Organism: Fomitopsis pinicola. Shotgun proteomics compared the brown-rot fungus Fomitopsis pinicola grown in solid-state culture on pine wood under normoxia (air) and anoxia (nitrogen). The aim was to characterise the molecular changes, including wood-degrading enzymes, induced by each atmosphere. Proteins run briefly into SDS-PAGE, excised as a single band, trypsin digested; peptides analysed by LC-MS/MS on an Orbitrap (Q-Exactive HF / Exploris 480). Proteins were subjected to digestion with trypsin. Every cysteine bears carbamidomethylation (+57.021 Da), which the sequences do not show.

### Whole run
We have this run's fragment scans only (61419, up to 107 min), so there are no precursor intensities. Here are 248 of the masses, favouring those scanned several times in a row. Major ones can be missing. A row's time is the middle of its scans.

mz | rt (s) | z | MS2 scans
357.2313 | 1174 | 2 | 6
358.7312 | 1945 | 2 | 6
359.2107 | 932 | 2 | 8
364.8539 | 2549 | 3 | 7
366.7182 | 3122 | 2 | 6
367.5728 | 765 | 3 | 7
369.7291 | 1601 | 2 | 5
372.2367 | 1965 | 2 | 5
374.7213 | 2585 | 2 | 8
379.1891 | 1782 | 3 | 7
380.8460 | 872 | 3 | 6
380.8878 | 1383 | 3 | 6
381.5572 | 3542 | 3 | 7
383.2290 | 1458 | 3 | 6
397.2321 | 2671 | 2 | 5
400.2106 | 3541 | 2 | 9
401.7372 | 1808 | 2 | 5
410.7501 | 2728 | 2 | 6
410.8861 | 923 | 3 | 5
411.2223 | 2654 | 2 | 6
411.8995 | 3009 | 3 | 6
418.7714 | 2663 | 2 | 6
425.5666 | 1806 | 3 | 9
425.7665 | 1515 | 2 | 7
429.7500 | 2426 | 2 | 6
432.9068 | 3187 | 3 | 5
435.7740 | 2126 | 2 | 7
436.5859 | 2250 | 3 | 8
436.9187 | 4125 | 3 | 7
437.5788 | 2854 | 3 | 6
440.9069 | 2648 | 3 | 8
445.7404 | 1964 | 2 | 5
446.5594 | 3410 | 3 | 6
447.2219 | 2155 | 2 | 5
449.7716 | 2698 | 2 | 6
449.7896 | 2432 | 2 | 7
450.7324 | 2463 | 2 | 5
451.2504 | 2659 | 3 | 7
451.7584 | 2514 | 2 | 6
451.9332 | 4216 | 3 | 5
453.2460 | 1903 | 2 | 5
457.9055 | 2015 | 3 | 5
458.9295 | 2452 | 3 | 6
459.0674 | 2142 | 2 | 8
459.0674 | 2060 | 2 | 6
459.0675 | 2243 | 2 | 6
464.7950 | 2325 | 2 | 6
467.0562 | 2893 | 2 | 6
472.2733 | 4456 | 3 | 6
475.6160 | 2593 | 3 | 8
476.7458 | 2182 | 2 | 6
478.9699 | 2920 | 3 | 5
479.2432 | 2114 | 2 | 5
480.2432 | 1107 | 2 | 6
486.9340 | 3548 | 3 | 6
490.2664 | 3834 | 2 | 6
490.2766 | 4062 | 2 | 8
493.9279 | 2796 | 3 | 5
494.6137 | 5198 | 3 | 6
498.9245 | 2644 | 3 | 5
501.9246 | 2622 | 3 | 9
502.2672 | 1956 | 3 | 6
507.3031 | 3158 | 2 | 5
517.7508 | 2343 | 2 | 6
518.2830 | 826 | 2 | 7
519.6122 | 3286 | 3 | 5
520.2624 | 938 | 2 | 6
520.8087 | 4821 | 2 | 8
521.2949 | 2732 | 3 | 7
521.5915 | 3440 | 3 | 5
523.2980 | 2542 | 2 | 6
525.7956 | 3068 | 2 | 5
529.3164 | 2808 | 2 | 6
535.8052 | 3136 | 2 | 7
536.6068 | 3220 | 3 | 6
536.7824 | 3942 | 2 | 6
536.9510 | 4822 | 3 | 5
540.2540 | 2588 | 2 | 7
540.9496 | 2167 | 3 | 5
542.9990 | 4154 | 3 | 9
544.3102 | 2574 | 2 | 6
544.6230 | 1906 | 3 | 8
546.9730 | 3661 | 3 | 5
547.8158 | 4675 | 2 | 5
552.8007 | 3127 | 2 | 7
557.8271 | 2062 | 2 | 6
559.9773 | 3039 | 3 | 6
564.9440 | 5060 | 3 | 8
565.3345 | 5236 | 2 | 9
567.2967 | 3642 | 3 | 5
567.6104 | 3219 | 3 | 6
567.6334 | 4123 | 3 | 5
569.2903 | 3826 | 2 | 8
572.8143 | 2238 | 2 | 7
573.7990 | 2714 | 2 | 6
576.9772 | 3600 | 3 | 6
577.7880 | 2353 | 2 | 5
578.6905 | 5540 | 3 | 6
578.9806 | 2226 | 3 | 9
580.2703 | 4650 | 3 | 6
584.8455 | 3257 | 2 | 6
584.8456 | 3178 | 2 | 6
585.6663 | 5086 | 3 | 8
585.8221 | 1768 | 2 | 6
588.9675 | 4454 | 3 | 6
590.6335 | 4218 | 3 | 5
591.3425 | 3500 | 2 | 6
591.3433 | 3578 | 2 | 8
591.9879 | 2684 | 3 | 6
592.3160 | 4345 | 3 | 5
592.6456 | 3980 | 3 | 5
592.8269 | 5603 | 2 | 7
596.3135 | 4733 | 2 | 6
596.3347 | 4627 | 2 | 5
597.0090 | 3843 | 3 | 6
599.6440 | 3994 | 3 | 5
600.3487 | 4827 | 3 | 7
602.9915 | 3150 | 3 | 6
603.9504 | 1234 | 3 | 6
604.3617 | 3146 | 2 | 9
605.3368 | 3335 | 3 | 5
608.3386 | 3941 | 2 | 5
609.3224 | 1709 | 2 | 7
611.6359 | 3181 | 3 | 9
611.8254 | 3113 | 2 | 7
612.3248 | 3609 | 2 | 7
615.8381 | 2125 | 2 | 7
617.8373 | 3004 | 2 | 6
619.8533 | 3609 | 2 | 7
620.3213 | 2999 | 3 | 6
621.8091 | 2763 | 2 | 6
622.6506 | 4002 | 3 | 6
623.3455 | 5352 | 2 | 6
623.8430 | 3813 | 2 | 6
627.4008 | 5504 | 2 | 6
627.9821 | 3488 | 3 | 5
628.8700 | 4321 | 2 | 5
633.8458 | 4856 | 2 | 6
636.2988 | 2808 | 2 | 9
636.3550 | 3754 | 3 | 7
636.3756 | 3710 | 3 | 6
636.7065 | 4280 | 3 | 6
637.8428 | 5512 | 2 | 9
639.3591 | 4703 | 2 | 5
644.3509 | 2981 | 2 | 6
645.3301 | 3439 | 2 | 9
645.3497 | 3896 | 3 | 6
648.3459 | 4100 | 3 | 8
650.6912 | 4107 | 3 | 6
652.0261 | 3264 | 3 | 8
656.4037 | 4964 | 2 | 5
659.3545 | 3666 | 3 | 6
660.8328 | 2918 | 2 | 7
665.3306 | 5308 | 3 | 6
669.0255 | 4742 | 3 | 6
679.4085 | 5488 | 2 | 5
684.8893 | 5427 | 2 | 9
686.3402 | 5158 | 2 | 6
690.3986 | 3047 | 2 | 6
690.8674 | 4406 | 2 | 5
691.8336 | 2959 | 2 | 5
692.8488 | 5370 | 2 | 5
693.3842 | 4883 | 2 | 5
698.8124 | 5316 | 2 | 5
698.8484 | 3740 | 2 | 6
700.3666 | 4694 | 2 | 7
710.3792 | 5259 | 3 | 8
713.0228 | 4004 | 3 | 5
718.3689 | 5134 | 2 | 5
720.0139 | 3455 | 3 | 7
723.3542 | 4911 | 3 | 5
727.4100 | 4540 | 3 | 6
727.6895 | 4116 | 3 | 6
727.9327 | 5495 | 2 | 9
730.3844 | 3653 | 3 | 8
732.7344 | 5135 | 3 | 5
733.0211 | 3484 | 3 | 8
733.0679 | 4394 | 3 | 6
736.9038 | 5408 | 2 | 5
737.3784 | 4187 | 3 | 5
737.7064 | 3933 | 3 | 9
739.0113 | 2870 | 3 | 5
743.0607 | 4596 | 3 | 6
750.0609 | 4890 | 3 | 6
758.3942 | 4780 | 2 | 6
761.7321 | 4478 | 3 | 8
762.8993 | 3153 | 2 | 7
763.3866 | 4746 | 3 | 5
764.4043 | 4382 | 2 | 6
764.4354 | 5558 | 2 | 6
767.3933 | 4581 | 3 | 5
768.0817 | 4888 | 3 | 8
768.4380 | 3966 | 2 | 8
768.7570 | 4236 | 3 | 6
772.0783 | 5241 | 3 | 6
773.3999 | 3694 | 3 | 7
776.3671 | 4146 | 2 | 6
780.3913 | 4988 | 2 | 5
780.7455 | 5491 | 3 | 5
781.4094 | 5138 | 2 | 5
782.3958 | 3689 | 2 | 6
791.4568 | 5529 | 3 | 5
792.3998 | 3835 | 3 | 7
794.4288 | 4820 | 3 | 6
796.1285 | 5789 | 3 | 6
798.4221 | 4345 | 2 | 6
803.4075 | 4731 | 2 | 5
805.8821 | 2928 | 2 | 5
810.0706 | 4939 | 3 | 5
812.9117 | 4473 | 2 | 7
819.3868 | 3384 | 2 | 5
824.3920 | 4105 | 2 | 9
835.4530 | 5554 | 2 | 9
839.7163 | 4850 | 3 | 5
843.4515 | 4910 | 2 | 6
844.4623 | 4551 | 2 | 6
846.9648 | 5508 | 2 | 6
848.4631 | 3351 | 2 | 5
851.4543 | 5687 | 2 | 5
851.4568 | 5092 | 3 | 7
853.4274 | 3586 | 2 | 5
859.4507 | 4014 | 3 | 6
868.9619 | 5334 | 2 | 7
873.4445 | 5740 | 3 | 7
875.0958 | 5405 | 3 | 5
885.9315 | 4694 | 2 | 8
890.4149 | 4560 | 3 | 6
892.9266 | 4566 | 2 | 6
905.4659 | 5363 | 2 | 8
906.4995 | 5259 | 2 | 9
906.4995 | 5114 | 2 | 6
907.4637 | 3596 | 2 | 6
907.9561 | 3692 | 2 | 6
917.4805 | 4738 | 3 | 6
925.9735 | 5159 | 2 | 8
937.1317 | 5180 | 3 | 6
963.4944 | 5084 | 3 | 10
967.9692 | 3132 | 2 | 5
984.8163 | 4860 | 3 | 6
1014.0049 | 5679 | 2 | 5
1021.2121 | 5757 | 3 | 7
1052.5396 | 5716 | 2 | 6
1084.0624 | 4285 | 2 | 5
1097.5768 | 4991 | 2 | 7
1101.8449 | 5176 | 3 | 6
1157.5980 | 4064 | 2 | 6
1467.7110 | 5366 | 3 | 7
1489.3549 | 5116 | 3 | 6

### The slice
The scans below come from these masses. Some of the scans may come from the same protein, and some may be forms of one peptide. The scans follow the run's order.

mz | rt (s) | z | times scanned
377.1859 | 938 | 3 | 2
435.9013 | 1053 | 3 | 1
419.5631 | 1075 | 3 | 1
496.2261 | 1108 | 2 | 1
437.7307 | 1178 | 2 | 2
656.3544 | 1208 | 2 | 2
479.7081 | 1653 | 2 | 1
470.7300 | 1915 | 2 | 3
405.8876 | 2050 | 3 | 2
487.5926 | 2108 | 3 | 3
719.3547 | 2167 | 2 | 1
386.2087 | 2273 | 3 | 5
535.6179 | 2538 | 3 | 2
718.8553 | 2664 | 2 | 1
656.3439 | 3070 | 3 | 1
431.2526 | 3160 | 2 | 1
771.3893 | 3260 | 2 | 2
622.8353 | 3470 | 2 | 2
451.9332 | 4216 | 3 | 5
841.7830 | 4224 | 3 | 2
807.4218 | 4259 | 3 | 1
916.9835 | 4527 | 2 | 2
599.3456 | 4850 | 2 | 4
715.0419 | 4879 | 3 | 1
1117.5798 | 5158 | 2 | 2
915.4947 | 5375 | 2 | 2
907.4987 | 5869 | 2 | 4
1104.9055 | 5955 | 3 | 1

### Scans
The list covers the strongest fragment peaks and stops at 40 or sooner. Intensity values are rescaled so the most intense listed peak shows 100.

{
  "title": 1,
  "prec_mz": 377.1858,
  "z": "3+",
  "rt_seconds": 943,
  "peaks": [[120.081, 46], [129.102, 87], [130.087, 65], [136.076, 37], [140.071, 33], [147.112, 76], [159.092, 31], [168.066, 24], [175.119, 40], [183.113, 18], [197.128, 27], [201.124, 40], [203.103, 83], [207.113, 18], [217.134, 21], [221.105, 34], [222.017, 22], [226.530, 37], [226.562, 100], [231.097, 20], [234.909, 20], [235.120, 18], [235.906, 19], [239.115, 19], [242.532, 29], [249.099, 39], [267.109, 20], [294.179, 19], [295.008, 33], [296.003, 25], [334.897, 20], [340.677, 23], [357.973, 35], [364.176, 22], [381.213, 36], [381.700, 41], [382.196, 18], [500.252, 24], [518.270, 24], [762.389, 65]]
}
Assignments: [(120.081, "imm F"), (129.102, "y1-H2O"), (130.087, "y1-NH3"), (147.112, "y1"), (203.103, "a2"), (231.097, "b2"), (294.179, "y2"), (381.213, "y3"), (381.700, "y6++"), (518.270, "y4"), (762.389, "y6")]
Peptide candidates:
- TEHPFHSFK: 0.99
Protein: Aminotransferase class I/classII large domain-containing protein (FOMPIDRAFT_1056176, S8DI93, Fomitopsis schrenkii)

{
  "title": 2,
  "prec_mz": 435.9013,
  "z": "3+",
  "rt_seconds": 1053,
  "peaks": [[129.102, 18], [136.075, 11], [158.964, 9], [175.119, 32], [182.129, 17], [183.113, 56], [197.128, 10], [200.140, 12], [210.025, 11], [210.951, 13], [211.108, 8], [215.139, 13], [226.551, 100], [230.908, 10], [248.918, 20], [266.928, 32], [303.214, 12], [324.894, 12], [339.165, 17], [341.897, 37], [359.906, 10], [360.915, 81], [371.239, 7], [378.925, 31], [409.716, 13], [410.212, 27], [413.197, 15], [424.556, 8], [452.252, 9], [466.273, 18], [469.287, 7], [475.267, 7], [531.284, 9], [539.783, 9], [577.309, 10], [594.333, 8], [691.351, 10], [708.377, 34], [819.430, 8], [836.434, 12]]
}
Assignments: [(136.075, "imm Y"), (175.119, "y1"), (200.140, "a2"), (211.108, "b2-NH3"), (303.214, "y2"), (339.165, "b3-H2O"), (410.212, "y6-NH3++"), (452.252, "b4-H2O"), (466.273, "y3"), (475.267, "y7++"), (539.783, "y8++"), (577.309, "y4-NH3"), (594.333, "y4"), (691.351, "y5-NH3"), (708.377, "y5"), (836.434, "y6")]
Peptide candidates:
- QVELQNQYKR: 0.99
Protein: Nucleosome assembly protein (FOMPIDRAFT_1025608, S8F241, Fomitopsis schrenkii)

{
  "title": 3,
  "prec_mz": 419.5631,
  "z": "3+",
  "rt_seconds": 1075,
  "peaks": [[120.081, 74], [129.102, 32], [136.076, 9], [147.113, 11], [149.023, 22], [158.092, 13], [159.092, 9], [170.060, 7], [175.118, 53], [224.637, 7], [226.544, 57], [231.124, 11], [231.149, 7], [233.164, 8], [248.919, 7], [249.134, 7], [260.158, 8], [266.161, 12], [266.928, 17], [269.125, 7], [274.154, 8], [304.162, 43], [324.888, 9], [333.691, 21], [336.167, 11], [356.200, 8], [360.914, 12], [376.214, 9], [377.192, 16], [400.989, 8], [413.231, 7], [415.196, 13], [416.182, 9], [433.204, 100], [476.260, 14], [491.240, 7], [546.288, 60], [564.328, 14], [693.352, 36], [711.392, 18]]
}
Assignments: [(120.081, "imm F"), (158.092, "y1-NH3"), (175.118, "y1"), (249.134, "b2-NH3"), (266.161, "b2"), (274.154, "b5-NH3++"), (304.162, "y2"), (356.200, "b6++"), (415.196, "y3-H2O"), (416.182, "y3-NH3"), (433.204, "y3"), (546.288, "y4"), (564.328, "b5"), (693.352, "y5"), (711.392, "b6")]
Peptide candidates:
- KHVAQFIEER: 0.99
Protein: Aminotransferase class I/classII large domain-containing protein (FOMPIDRAFT_1056176, S8DI93, Fomitopsis schrenkii)

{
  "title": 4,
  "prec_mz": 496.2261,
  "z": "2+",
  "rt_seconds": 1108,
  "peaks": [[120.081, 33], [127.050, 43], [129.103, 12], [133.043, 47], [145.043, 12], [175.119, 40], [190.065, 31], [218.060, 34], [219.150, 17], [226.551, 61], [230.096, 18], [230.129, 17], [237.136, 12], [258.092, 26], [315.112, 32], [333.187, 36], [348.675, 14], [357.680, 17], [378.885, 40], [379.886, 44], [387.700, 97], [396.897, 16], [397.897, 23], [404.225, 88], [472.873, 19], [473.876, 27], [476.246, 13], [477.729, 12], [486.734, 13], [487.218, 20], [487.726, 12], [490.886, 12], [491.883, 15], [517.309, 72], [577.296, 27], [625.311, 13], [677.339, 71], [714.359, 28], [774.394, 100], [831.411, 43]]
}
Assignments: [(133.043, "a1"), (175.119, "y1"), (190.065, "a2"), (218.060, "b2"), (230.096, "PC-CO internal"), (258.092, "PC internal"), (315.112, "b3"), (333.187, "y3"), (387.700, "y7++"), (404.225, "y4"), (487.218, "precursor-H2O++"), (517.309, "y5"), (677.339, "y6"), (774.394, "y7"), (831.411, "y8")]
Peptide candidates:
- CGPCIAGTR: 0.99
Protein: Enoyl reductase (ER) domain-containing protein (FOMPIDRAFT_1116715, S8EJ12, Fomitopsis schrenkii)

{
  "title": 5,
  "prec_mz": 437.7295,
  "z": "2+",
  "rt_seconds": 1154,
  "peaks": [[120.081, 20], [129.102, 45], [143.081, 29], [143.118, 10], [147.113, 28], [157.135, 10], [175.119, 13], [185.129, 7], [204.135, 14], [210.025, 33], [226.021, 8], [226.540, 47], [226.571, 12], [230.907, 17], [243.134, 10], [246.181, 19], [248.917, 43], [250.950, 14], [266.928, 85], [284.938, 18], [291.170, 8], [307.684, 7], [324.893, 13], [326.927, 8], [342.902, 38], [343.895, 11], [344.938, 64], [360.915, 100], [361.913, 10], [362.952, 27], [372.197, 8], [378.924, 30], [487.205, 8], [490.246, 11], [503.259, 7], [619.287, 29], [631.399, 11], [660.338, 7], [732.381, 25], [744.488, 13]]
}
Assignments: [(129.102, "y1-H2O"), (143.081, "b2"), (147.113, "y1"), (246.181, "y2"), (490.246, "y4"), (619.287, "y5"), (732.381, "y6")]
Peptide candidates:
- AALEEDVK: 0.99
Protein: Aromatic-L-amino-acid decarboxylase (FOMPIDRAFT_1022928, S8FVR1, Fomitopsis schrenkii)

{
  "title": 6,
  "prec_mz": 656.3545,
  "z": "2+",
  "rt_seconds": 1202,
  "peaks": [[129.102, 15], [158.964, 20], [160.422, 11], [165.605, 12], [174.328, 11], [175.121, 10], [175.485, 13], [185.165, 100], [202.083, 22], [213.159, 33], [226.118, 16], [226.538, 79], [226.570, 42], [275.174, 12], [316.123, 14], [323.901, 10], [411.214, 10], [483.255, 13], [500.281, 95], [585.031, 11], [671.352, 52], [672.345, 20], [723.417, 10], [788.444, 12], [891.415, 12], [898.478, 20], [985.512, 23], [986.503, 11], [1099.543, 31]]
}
Assignments: [(129.102, "y1-H2O"), (185.165, "a2"), (202.083, "NS internal"), (213.159, "b2"), (226.118, "PQ internal"), (275.174, "y2"), (483.255, "y4-NH3"), (500.281, "y4"), (671.352, "y6"), (898.478, "y8"), (985.512, "y9"), (1099.543, "y10")]
Peptide candidates:
- VINSNIGNPQQK: 0.99
Protein: Aminotransferase class I/classII large domain-containing protein (FOMPIDRAFT_1056176, S8DI93, Fomitopsis schrenkii)

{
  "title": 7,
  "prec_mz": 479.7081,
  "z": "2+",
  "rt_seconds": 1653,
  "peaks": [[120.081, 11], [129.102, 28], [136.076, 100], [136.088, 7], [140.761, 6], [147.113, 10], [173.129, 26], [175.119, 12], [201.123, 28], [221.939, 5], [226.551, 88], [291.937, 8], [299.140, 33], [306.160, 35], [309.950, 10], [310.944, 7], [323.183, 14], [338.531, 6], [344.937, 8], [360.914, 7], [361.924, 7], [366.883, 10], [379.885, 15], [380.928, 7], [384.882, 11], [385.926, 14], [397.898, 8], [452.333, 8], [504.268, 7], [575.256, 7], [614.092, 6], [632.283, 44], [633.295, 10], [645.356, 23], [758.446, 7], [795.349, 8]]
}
Assignments: [(136.076, "imm Y"), (175.119, "y1"), (299.140, "a2"), (306.160, "y2"), (575.256, "y5"), (632.283, "y6"), (795.349, "y7")]
Peptide candidates:
- YYGPGDMR: 0.99
Protein: Enoyl reductase (ER) domain-containing protein (FOMPIDRAFT_1116715, S8EJ12, Fomitopsis schrenkii)

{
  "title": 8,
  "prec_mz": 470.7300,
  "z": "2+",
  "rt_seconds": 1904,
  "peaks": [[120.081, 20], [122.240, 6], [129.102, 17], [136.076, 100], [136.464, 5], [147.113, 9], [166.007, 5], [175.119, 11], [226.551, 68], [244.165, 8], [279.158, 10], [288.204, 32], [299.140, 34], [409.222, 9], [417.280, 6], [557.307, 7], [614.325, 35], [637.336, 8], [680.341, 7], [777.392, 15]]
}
Assignments: [(136.076, "imm Y"), (175.119, "y1"), (279.158, "y5++"), (288.204, "y2"), (299.140, "a2"), (557.307, "y5"), (614.325, "y6"), (777.392, "y7")]
Peptide candidates:
- YYGPGDIR: 0.99
Protein: Alcohol dehydrogenase GroES domain protein (DAEQUDRAFT_765619, A0A165QDL8, Daedalea quercina)

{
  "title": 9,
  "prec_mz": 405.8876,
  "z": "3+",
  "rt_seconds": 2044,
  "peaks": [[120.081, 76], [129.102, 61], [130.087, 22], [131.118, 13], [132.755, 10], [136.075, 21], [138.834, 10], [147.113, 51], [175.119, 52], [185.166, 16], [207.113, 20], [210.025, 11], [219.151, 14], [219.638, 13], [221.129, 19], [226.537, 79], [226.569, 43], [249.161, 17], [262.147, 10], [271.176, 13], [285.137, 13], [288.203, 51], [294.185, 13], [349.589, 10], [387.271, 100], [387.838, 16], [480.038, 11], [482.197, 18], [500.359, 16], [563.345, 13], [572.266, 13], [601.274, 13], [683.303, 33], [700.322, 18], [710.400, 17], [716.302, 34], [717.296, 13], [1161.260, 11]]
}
Assignments: [(120.081, "imm F"), (175.119, "y1"), (207.113, "a2"), (271.176, "y2-NH3"), (288.203, "y2"), (387.271, "y3"), (482.197, "HTQD internal"), (500.359, "y4"), (601.274, "b5"), (716.302, "b6")]
Peptide candidates:
- SFHTQDIVIR: 0.99
Protein: Nicotinate phosphoribosyltransferase (FOMPIDRAFT_1063457, S8EVB1, Fomitopsis schrenkii)

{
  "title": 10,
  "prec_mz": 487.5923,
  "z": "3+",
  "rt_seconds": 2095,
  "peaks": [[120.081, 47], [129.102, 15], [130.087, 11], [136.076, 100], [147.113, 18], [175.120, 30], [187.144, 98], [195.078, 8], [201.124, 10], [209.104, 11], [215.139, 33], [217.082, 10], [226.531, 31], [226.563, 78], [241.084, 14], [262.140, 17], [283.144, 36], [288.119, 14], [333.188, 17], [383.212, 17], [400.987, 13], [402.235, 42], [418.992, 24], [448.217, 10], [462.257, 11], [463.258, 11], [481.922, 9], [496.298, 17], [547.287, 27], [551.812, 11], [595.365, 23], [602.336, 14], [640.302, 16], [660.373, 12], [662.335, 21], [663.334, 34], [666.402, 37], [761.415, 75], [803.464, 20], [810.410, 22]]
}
Assignments: [(175.120, "y1"), (241.084, "b2-NH3"), (288.119, "TDA internal"), (383.212, "y3"), (402.235, "y7++"), (481.922, "precursor-NH3+++"), (496.298, "y4"), (551.812, "y10++"), (595.365, "y5"), (602.336, "y11++"), (640.302, "b6-H2O"), (666.402, "y6"), (803.464, "y7")]
Peptide candidates:
- QETDAIHAVLAHR: 0.99
Protein: Aminotransferase class I/classII large domain-containing protein (FOMPIDRAFT_1056176, S8DI93, Fomitopsis schrenkii)

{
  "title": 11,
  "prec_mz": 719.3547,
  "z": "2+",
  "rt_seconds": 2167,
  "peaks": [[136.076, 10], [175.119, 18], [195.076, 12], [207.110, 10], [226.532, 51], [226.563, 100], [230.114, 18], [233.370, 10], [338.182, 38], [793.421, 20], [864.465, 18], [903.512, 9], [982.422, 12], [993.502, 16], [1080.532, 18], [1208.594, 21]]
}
Assignments: [(136.076, "imm Y"), (175.119, "y1"), (230.114, "b2"), (338.182, "y2"), (793.421, "y7"), (864.465, "y8"), (993.502, "y9"), (1080.532, "y10"), (1208.594, "y11")]
Peptide candidates:
- TQQSEAGAVIDYR: 0.99
Protein: Aromatic-L-amino-acid decarboxylase (FOMPIDRAFT_1022928, S8FVR1, Fomitopsis schrenkii)

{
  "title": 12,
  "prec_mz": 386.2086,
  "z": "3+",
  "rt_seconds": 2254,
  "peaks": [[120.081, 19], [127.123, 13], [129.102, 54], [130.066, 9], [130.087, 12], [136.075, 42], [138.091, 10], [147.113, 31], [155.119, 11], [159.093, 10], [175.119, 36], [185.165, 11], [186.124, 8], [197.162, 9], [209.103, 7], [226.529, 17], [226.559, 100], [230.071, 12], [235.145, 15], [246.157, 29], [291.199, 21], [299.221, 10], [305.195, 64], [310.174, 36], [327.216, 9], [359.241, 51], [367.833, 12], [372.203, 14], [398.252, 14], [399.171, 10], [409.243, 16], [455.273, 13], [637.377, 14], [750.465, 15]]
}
Assignments: [(159.093, "imm W"), (175.119, "y1"), (186.124, "b2"), (246.157, "y2"), (359.241, "y3"), (372.203, "b3")]
Peptide candidates:
- GKWPDDVIAR: 0.98
Protein: Aminotransferase class I/classII large domain-containing protein (FOMPIDRAFT_1056176, S8DI93, Fomitopsis schrenkii)

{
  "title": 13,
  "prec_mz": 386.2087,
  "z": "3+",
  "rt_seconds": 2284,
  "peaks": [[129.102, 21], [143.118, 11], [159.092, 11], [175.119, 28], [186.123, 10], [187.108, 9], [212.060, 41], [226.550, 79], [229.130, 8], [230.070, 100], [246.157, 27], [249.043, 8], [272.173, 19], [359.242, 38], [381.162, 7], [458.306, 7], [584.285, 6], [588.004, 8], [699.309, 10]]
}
The same precursor as scan 12. Shared peaks include scan 12's b2, y1, y2 and y3.
Assignments: [(159.092, "imm W"), (175.119, "y1"), (186.123, "b2"), (229.130, "y2-NH3"), (246.157, "y2"), (359.242, "y3"), (458.306, "y4"), (584.285, "b5"), (699.309, "b6")]
Peptide candidates:
- GKWPDDVIAR: 0.99
Protein: Aminotransferase class I/classII large domain-containing protein (FOMPIDRAFT_1056176, S8DI93, Fomitopsis schrenkii)

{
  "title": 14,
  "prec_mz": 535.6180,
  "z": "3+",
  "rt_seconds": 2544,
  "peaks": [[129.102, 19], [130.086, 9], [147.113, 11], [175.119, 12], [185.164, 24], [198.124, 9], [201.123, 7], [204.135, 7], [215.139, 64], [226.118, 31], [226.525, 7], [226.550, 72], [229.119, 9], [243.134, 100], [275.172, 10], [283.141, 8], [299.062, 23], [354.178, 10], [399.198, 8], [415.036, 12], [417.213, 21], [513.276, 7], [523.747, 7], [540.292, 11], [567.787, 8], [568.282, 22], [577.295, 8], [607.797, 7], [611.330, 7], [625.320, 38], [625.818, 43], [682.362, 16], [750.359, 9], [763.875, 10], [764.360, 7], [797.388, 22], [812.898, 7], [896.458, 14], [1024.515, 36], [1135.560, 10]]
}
Assignments: [(129.102, "y1-H2O"), (130.086, "y1-NH3"), (147.113, "y1"), (198.124, "PQ-CO internal"), (204.135, "y2"), (215.139, "a2"), (226.118, "PQ internal"), (243.134, "b2"), (275.172, "y3"), (283.141, "PQG internal"), (354.178, "PQGA internal"), (399.198, "y8++"), (417.213, "y13+++"), (540.292, "y5"), (567.787, "y12-H2O++"), (568.282, "y12-NH3++"), (611.330, "y6"), (625.320, "y13++"), (625.818, "y13++ iso1"), (682.362, "y7"), (797.388, "y8"), (896.458, "y9"), (1024.515, "y11"), (1135.560, "y12-NH3")]
Peptide candidates:
- LELPQGAVDAAHQAGK: 0.99
Protein: Aminotransferase class I/classII large domain-containing protein (FOMPIDRAFT_1056176, S8DI93, Fomitopsis schrenkii)

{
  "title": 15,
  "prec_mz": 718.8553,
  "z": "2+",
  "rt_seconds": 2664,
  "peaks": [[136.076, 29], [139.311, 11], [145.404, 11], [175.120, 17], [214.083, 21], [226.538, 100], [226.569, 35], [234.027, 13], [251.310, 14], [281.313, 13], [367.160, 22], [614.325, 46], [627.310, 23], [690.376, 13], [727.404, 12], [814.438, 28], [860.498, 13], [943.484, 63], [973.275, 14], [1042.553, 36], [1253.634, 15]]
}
Assignments: [(136.076, "imm Y"), (175.120, "y1"), (214.083, "b3-H2O"), (614.325, "y5"), (727.404, "y6"), (814.438, "y7"), (943.484, "y8"), (1042.553, "y9")]
Peptide candidates:
- SSGYVESLPENVR: 0.99
Protein: Nucleosome assembly protein (FOMPIDRAFT_1025608, S8F241, Fomitopsis schrenkii)

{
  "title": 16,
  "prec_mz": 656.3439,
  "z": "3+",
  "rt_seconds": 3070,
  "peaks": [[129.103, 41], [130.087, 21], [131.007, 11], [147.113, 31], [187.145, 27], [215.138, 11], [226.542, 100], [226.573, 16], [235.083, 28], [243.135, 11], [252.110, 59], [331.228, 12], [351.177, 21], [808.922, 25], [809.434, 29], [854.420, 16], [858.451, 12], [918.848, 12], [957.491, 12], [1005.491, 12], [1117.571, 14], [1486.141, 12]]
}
Assignments: [(129.103, "y1-H2O"), (130.087, "y1-NH3"), (147.113, "y1"), (187.145, "IT-CO internal"), (215.138, "IT internal"), (235.083, "b2-NH3"), (252.110, "b2"), (331.228, "y3"), (351.177, "b3"), (808.922, "y15++"), (854.420, "b16++"), (858.451, "y16++"), (1117.571, "y10")]
Peptide candidates:
- NHVGLSEIITDRDADALK: 0.90
Protein: Nucleosome assembly protein (FOMPIDRAFT_1025608, S8F241, Fomitopsis schrenkii)

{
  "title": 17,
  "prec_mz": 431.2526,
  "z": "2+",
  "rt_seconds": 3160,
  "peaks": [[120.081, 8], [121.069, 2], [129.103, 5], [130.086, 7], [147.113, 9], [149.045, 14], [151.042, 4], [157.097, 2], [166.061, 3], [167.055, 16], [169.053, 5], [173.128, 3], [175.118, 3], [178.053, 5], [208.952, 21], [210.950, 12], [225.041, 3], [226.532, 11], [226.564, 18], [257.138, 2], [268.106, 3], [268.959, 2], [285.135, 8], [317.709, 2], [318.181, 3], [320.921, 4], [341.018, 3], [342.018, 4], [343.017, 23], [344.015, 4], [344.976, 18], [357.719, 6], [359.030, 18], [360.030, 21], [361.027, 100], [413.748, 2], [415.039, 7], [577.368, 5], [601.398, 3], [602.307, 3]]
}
Assignments: [(120.081, "imm F"), (129.103, "y1-H2O"), (130.086, "y1-NH3"), (147.113, "y1"), (257.138, "a2"), (285.135, "b2"), (357.719, "y6++"), (577.368, "y5"), (602.307, "b5")]
Peptide candidates:
- FHLGFLK: 0.70
Protein: Aminotransferase class I/classII large domain-containing protein (FOMPIDRAFT_1056176, S8DI93, Fomitopsis schrenkii), if the peptide is right

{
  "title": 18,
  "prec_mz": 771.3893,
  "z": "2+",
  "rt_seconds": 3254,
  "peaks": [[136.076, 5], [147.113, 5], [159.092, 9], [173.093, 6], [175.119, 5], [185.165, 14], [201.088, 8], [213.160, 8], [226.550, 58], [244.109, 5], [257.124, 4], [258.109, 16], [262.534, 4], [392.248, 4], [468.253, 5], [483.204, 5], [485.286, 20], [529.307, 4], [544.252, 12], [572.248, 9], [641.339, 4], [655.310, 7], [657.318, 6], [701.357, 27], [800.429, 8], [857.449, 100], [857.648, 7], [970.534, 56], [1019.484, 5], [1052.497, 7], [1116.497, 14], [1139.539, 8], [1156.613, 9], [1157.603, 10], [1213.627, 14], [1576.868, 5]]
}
Assignments: [(159.092, "imm W"), (173.093, "a2"), (175.119, "y1"), (201.088, "b2"), (244.109, "GW internal"), (258.109, "b3"), (468.253, "y5-NH3"), (485.286, "y5"), (544.252, "a6"), (572.248, "b6"), (701.357, "y7"), (800.429, "y8"), (857.449, "y9"), (970.534, "y10"), (1156.613, "y11"), (1213.627, "y12")]
Peptide candidates:
- AEGAGWIGVSEPAAAR: 0.99
Protein: Enoyl reductase (ER) domain-containing protein (FOMPIDRAFT_1116715, S8EJ12, Fomitopsis schrenkii)

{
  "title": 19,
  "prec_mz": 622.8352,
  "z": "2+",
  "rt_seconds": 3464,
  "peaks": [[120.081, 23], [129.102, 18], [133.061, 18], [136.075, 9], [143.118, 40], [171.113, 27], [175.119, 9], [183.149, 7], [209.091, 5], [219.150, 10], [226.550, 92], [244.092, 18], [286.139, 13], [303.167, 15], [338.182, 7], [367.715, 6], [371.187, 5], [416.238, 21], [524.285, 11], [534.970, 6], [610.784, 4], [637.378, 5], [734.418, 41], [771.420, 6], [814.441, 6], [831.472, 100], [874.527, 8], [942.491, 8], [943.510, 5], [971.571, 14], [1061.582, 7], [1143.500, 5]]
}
Assignments: [(120.081, "imm F"), (143.118, "a2"), (171.113, "b2"), (175.119, "y1"), (244.092, "DQ internal"), (286.139, "b3"), (367.715, "y6++"), (416.238, "y7++"), (524.285, "y4"), (734.418, "y6"), (814.441, "y7-NH3"), (831.472, "y7"), (942.491, "y8-NH3")]
Peptide candidates:
- GLDQPPITFTR: 0.99
Protein: Aminotransferase class I/classII large domain-containing protein (FOMPIDRAFT_1056176, S8DI93, Fomitopsis schrenkii)

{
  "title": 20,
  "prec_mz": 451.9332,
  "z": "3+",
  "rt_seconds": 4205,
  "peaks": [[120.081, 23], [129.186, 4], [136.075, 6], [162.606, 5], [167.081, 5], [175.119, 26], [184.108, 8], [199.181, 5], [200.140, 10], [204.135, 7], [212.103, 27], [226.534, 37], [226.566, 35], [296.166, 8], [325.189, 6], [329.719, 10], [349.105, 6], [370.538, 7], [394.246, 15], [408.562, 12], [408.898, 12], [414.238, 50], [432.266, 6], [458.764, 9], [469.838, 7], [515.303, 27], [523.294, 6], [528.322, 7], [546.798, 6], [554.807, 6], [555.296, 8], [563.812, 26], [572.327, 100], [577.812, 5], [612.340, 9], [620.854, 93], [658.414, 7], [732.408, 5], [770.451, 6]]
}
Assignments: [(175.119, "y1"), (184.108, "PN-CO internal"), (212.103, "PN internal"), (325.189, "b3"), (329.719, "y5++"), (394.246, "y6++"), (414.238, "y10+++"), (432.266, "y3"), (458.764, "y7++"), (515.303, "y8++"), (528.322, "y4-NH3"), (563.812, "y9-NH3++"), (572.327, "y9++"), (612.340, "y10-NH3++"), (620.854, "y10++"), (770.451, "y6-NH3")]
Peptide candidates:
- IPNLEELITRR: 0.99
Protein: Enoyl reductase (ER) domain-containing protein (FOMPIDRAFT_1116715, S8EJ12, Fomitopsis schrenkii)

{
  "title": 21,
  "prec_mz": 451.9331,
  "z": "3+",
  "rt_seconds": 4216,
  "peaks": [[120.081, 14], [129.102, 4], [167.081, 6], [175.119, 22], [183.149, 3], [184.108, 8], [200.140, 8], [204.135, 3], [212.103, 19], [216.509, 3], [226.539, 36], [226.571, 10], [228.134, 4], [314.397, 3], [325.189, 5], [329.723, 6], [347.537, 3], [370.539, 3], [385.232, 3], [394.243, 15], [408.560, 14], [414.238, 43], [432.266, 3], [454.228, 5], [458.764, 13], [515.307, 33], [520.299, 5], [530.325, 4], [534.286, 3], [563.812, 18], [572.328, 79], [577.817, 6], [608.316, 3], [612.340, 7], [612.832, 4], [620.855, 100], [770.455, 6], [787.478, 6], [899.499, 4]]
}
Same precursor as scan 20 and at about the same time. Recurring here: that scan's y3, y5++, y6++, y7++, y8++, y9++, y10++ and y10+++.
Assignments: [(175.119, "y1"), (183.149, "a2"), (184.108, "PN-CO internal"), (200.140, "NL-CO internal"), (212.103, "PN internal"), (228.134, "NL internal"), (325.189, "b3"), (329.723, "y5++"), (394.243, "y6++"), (414.238, "y10+++"), (432.266, "y3"), (454.228, "PNLE internal"), (458.764, "y7++"), (515.307, "y8++"), (563.812, "y9-NH3++"), (572.328, "y9++"), (612.340, "y10-NH3++"), (620.855, "y10++"), (770.455, "y6-NH3"), (787.478, "y6"), (899.499, "y7-NH3")]
Peptide candidates:
- IPNLEELITRR: 0.99
Protein: Enoyl reductase (ER) domain-containing protein (FOMPIDRAFT_1116715, S8EJ12, Fomitopsis schrenkii)

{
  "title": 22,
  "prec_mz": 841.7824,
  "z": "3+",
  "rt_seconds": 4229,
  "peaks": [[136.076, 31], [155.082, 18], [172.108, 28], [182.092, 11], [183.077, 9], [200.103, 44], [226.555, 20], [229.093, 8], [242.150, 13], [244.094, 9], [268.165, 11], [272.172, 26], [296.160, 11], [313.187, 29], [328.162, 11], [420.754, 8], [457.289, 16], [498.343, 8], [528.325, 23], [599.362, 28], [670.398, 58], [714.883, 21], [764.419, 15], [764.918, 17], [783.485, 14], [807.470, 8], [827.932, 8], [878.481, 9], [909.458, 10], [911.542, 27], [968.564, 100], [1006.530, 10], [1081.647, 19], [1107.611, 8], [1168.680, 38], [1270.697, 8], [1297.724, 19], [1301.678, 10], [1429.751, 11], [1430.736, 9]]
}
Assignments: [(136.076, "imm Y"), (172.108, "a2"), (182.092, "b2-H2O"), (183.077, "b2-NH3"), (200.103, "b2"), (268.165, "GIP internal"), (313.187, "LQA internal"), (328.162, "b3"), (498.343, "y4"), (1107.611, "y10"), (1270.697, "y11")]
Peptide candidates:
- AQQLQAEIGSVGAYSHSQGIPLIR: 0.60
Protein: Aminotransferase class I/classII large domain-containing protein (FOMPIDRAFT_1056176, S8DI93, Fomitopsis schrenkii), if the peptide is right

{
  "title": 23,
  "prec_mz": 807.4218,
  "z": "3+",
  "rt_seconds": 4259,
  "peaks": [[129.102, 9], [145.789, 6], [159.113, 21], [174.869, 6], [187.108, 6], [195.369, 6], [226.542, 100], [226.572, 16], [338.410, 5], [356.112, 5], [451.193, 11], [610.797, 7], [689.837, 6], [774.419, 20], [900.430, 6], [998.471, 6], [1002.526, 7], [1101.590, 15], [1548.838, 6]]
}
Assignments: [(129.102, "y1-H2O"), (159.113, "a2"), (187.108, "b2"), (451.193, "y4"), (610.797, "b12++"), (774.419, "y7"), (1002.526, "y9"), (1101.590, "y10")]
Peptide candidates:
- SVDASKFSVGQNVVVEPLISCGK: 0.90
Protein: Enoyl reductase (ER) domain-containing protein (FOMPIDRAFT_1116715, S8EJ12, Fomitopsis schrenkii)

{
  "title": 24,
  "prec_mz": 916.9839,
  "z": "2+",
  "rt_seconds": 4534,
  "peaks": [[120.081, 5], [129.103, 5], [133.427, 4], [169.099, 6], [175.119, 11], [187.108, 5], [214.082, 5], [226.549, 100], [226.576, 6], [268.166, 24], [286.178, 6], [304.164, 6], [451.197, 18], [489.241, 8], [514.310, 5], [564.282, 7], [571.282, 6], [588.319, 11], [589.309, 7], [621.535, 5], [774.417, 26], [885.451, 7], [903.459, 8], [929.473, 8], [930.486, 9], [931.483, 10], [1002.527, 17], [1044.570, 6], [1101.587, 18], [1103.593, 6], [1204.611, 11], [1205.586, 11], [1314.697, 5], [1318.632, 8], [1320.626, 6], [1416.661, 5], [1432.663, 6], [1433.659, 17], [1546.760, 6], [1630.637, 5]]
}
Relative to scan 23, this peptide measures about 587.29 Da lighter. Shared peaks include that scan's y4, y7, y9 and y10.
Assignments: [(120.081, "imm F"), (129.103, "y1-H2O"), (187.108, "y2-NH3"), (451.197, "y4"), (564.282, "y5"), (774.417, "y7"), (885.451, "y8-H2O"), (903.459, "y8"), (930.486, "b9"), (931.483, "b9 iso1"), (1002.527, "y9"), (1101.587, "y10"), (1314.697, "y12")]
Peptide candidates:
- FSVGQNVVVEPLISCGK: 0.90
Protein: Enoyl reductase (ER) domain-containing protein (FOMPIDRAFT_1116715, S8EJ12, Fomitopsis schrenkii)

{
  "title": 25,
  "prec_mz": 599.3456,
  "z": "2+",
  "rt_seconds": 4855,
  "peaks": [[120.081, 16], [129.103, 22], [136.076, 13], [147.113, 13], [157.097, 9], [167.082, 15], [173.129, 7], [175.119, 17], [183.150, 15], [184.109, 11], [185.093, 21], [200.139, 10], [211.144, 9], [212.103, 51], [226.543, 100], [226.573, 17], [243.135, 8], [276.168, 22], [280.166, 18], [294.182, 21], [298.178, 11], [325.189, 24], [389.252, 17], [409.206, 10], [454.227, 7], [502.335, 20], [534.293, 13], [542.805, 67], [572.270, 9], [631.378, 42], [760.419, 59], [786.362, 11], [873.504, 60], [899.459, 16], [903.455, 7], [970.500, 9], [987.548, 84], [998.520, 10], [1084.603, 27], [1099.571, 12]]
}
Compared with scan 21, the neutral mass is about 156.10 Da lighter. Recurring here: scan 21's b3 and y1. Moved by the same mass, divided by the ion's charge: that scan's y3 to 276.168 (y2 here), y6 to 631.378 (y5 here), y10++ to 542.805 (y9++ here).
Assignments: [(175.119, "y1"), (183.150, "a2"), (184.109, "PN-CO internal"), (211.144, "b2"), (212.103, "PN internal"), (243.135, "LE internal"), (276.168, "y2"), (325.189, "b3"), (389.252, "y3"), (502.335, "y4"), (534.293, "y9-NH3++"), (542.805, "y9++"), (631.378, "y5"), (760.419, "y6"), (873.504, "y7"), (987.548, "y8"), (1084.603, "y9")]
Peptide candidates:
- IPNLEELITR: 0.99
Protein: Enoyl reductase (ER) domain-containing protein (FOMPIDRAFT_1116715, S8EJ12, Fomitopsis schrenkii)

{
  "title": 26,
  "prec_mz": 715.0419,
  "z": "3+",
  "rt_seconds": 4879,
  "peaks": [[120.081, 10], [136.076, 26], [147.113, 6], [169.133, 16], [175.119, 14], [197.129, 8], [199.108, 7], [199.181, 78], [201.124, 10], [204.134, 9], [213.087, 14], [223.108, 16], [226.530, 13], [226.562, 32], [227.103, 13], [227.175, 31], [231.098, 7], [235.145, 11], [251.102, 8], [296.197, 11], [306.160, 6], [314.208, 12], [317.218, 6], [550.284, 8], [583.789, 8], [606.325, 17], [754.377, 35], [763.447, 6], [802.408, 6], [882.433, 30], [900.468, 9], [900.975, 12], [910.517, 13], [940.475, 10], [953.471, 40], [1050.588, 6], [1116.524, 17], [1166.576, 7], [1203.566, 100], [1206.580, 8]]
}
Assignments: [(120.081, "imm F"), (147.113, "y1"), (204.134, "y2"), (213.087, "b2-H2O"), (231.098, "b2"), (317.218, "y3"), (802.408, "y15++"), (900.468, "y17++"), (900.975, "y17++ iso1"), (1050.588, "y10")]
Peptide candidates:
- ETLPVVMGHEFSGTIVELGK: 0.90
Protein: Enoyl reductase (ER) domain-containing protein (FOMPIDRAFT_1116715, S8EJ12, Fomitopsis schrenkii)
Probable second peptide in the scan: IISYAQGFMLMR [z=2] - y1 175.119, b2 227.175, y2 306.160, b3 314.208, y4 550.284, y6 754.377, y7 882.433, y8 953.471, y10 1203.566

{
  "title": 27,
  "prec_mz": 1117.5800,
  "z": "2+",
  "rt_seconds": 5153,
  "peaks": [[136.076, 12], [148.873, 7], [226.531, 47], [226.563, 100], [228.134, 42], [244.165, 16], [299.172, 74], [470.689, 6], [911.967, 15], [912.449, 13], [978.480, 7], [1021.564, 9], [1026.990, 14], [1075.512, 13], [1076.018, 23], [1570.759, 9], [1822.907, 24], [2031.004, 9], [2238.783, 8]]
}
Assignments: [(136.076, "imm Y"), (228.134, "b2"), (244.165, "y2"), (299.172, "b3"), (911.967, "y17++"), (912.449, "b9"), (1021.564, "y9"), (1822.907, "y17")]
Peptide candidates:
- LNALPGVSCVDSPGALYLYPK: 0.90
Protein: Aminotransferase class I/classII large domain-containing protein (FOMPIDRAFT_1056176, S8DI93, Fomitopsis schrenkii)

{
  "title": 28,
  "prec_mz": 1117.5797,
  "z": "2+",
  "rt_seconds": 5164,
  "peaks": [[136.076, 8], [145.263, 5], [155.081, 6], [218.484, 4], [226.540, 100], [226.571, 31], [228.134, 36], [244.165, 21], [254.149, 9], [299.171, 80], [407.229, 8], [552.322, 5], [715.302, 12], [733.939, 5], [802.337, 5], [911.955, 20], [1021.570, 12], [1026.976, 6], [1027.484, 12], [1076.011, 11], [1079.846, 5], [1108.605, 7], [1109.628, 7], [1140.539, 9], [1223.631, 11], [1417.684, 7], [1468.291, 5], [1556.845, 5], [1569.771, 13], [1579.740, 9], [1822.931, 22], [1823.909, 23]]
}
Same precursor as scan 27 and at about the same time. The peaks in common include scan 27's b2, b3, y2, y9 and y17++.
Assignments: [(136.076, "imm Y"), (155.081, "PG internal"), (228.134, "b2"), (244.165, "y2"), (254.149, "PGV internal"), (299.171, "b3"), (407.229, "y3"), (911.955, "y17++"), (1021.570, "y9"), (1108.605, "y10"), (1223.631, "y11"), (1569.771, "y14")]
Peptide candidates:
- LNALPGVSCVDSPGALYLYPK: 0.90
Protein: Aminotransferase class I/classII large domain-containing protein (FOMPIDRAFT_1056176, S8DI93, Fomitopsis schrenkii)

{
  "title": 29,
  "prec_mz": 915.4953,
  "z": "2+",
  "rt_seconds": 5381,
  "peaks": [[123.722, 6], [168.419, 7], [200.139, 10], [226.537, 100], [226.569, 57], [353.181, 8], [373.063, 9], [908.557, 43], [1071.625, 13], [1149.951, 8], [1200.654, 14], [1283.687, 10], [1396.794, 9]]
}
Assignments: [(200.139, "a2"), (353.181, "b4-NH3"), (908.557, "y8"), (1071.625, "y9"), (1200.654, "y10")]
Peptide candidates:
- QVAALM[Oxidation]EYPPLVDLVR: 0.60
Protein: Aminotransferase class I/classII large domain-containing protein (FOMPIDRAFT_1056176, S8DI93, Fomitopsis schrenkii), if the peptide is right

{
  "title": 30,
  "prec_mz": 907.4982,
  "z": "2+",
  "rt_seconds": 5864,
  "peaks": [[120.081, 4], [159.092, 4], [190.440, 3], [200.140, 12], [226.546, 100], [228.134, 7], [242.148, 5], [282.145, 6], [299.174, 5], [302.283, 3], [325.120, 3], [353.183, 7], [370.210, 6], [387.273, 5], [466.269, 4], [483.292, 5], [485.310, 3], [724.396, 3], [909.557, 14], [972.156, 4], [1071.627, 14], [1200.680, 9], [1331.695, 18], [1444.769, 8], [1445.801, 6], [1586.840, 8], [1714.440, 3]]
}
Assignments: [(200.140, "a2"), (228.134, "b2"), (242.148, "VAA internal"), (282.145, "b3-NH3"), (299.174, "b3"), (353.183, "b4-NH3"), (370.210, "b4"), (387.273, "y3"), (466.269, "b5-NH3"), (483.292, "b5"), (1071.627, "y9"), (1200.680, "y10"), (1331.695, "y11"), (1444.769, "y12"), (1586.840, "y14")]
Peptide candidates:
- QVAALMEYPPLVDLVR: 0.90
Protein: Aminotransferase class I/classII large domain-containing protein (FOMPIDRAFT_1056176, S8DI93, Fomitopsis schrenkii)

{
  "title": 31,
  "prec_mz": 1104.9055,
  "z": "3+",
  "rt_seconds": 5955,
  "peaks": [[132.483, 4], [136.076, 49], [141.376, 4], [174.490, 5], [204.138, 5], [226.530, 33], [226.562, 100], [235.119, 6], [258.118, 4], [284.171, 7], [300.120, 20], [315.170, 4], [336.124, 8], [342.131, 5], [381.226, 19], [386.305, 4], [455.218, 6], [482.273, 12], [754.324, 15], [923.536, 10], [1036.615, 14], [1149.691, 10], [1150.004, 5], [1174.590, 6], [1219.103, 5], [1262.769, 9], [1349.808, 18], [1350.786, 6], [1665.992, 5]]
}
Assignments: [(136.076, "imm Y"), (284.171, "y2"), (300.120, "PSD internal"), (336.124, "b3"), (342.131, "PDE internal"), (381.226, "y3"), (482.273, "y4"), (923.536, "y8"), (1036.615, "y9"), (1149.691, "y10"), (1262.769, "y11"), (1349.808, "y12")]
Peptide candidates:
- DGYPSDPDEIFLTAGASAGVSLLLNTLITPHK: 0.90
Protein: Aminotransferase class I/classII large domain-containing protein (FOMPIDRAFT_1056176, S8DI93, Fomitopsis schrenkii)

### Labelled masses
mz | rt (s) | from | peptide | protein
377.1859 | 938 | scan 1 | TEHPFHSFK | Aminotransferase class I/classII large domain-containing protein (S8DI93)
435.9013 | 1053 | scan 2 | QVELQNQYKR | Nucleosome assembly protein (S8F241)
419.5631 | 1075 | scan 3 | KHVAQFIEER | Aminotransferase class I/classII large domain-containing protein (S8DI93)
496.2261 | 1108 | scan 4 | CGPCIAGTR | Enoyl reductase (ER) domain-containing protein (S8EJ12)
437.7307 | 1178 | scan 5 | AALEEDVK | Aromatic-L-amino-acid decarboxylase (S8FVR1)
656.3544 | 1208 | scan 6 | VINSNIGNPQQK | Aminotransferase class I/classII large domain-containing protein (S8DI93)
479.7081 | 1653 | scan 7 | YYGPGDMR | Enoyl reductase (ER) domain-containing protein (S8EJ12)
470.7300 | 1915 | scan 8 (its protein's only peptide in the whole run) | YYGPGDIR | Alcohol dehydrogenase GroES domain protein (A0A165QDL8) (rests on one peptide)
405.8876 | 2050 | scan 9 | SFHTQDIVIR | Nicotinate phosphoribosyltransferase (S8EVB1)
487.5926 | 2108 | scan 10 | QETDAIHAVLAHR | Aminotransferase class I/classII large domain-containing protein (S8DI93)
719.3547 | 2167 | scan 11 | TQQSEAGAVIDYR | Aromatic-L-amino-acid decarboxylase (S8FVR1)
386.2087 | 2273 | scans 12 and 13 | GKWPDDVIAR | Aminotransferase class I/classII large domain-containing protein (S8DI93)
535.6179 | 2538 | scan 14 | LELPQGAVDAAHQAGK | Aminotransferase class I/classII large domain-containing protein (S8DI93)
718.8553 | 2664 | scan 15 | SSGYVESLPENVR | Nucleosome assembly protein (S8F241)
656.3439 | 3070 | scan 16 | NHVGLSEIITDRDADALK | Nucleosome assembly protein (S8F241)
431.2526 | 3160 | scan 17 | FHLGFLK (uncertain) | Aminotransferase class I/classII large domain-containing protein (S8DI93), if the peptide is right
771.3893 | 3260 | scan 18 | AEGAGWIGVSEPAAAR | Enoyl reductase (ER) domain-containing protein (S8EJ12)
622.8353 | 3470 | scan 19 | GLDQPPITFTR | Aminotransferase class I/classII large domain-containing protein (S8DI93)
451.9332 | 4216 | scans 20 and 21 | IPNLEELITRR | Enoyl reductase (ER) domain-containing protein (S8EJ12)
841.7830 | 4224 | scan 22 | AQQLQAEIGSVGAYSHSQGIPLIR (uncertain) | Aminotransferase class I/classII large domain-containing protein (S8DI93), if the peptide is right
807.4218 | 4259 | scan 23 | SVDASKFSVGQNVVVEPLISCGK | Enoyl reductase (ER) domain-containing protein (S8EJ12)
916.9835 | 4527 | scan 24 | FSVGQNVVVEPLISCGK | Enoyl reductase (ER) domain-containing protein (S8EJ12)
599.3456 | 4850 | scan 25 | IPNLEELITR | Enoyl reductase (ER) domain-containing protein (S8EJ12)
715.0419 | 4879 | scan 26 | ETLPVVMGHEFSGTIVELGK | Enoyl reductase (ER) domain-containing protein (S8EJ12)
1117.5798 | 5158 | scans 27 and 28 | LNALPGVSCVDSPGALYLYPK | Aminotransferase class I/classII large domain-containing protein (S8DI93)
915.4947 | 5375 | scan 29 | QVAALM[Oxidation]EYPPLVDLVR (uncertain) | Aminotransferase class I/classII large domain-containing protein (S8DI93), if the peptide is right
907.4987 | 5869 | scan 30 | QVAALMEYPPLVDLVR | Aminotransferase class I/classII large domain-containing protein (S8DI93)
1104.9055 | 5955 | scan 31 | DGYPSDPDEIFLTAGASAGVSLLLNTLITPHK | Aminotransferase class I/classII large domain-containing protein (S8DI93)

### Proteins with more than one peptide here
- Scans 1, 3, 6, 10, 12, 13, 14, 19, 27, 28, 30 and 31: 10 peptides of Aminotransferase class I/classII large domain-containing protein (FOMPIDRAFT_1056176, S8DI93, Fomitopsis schrenkii). These scans cover residues 49-97, 122-163, 270-278, 361-373 and 381-417 of its 482 residues. Scans 17, 22 and 29 may belong here too.
- Scans 2, 15 and 16: 3 peptides of Nucleosome assembly protein (FOMPIDRAFT_1025608, S8F241, Fomitopsis schrenkii). These scans cover residues 71-83, 96-105 and 178-195 of its 412 residues.
- Scans 4, 7, 18, 20, 21, 23, 24, 25 and 26: 8 peptides of Enoyl reductase (ER) domain-containing protein (FOMPIDRAFT_1116715, S8EJ12, Fomitopsis schrenkii). These scans cover residues 6-13, 60-111, 191-206 and 310-320 of its 346 residues.
- Scans 5 and 11: 2 peptides of Aromatic-L-amino-acid decarboxylase (FOMPIDRAFT_1022928, S8FVR1, Fomitopsis schrenkii). These scans cover residues 217-224 and 332-344 of its 493 residues.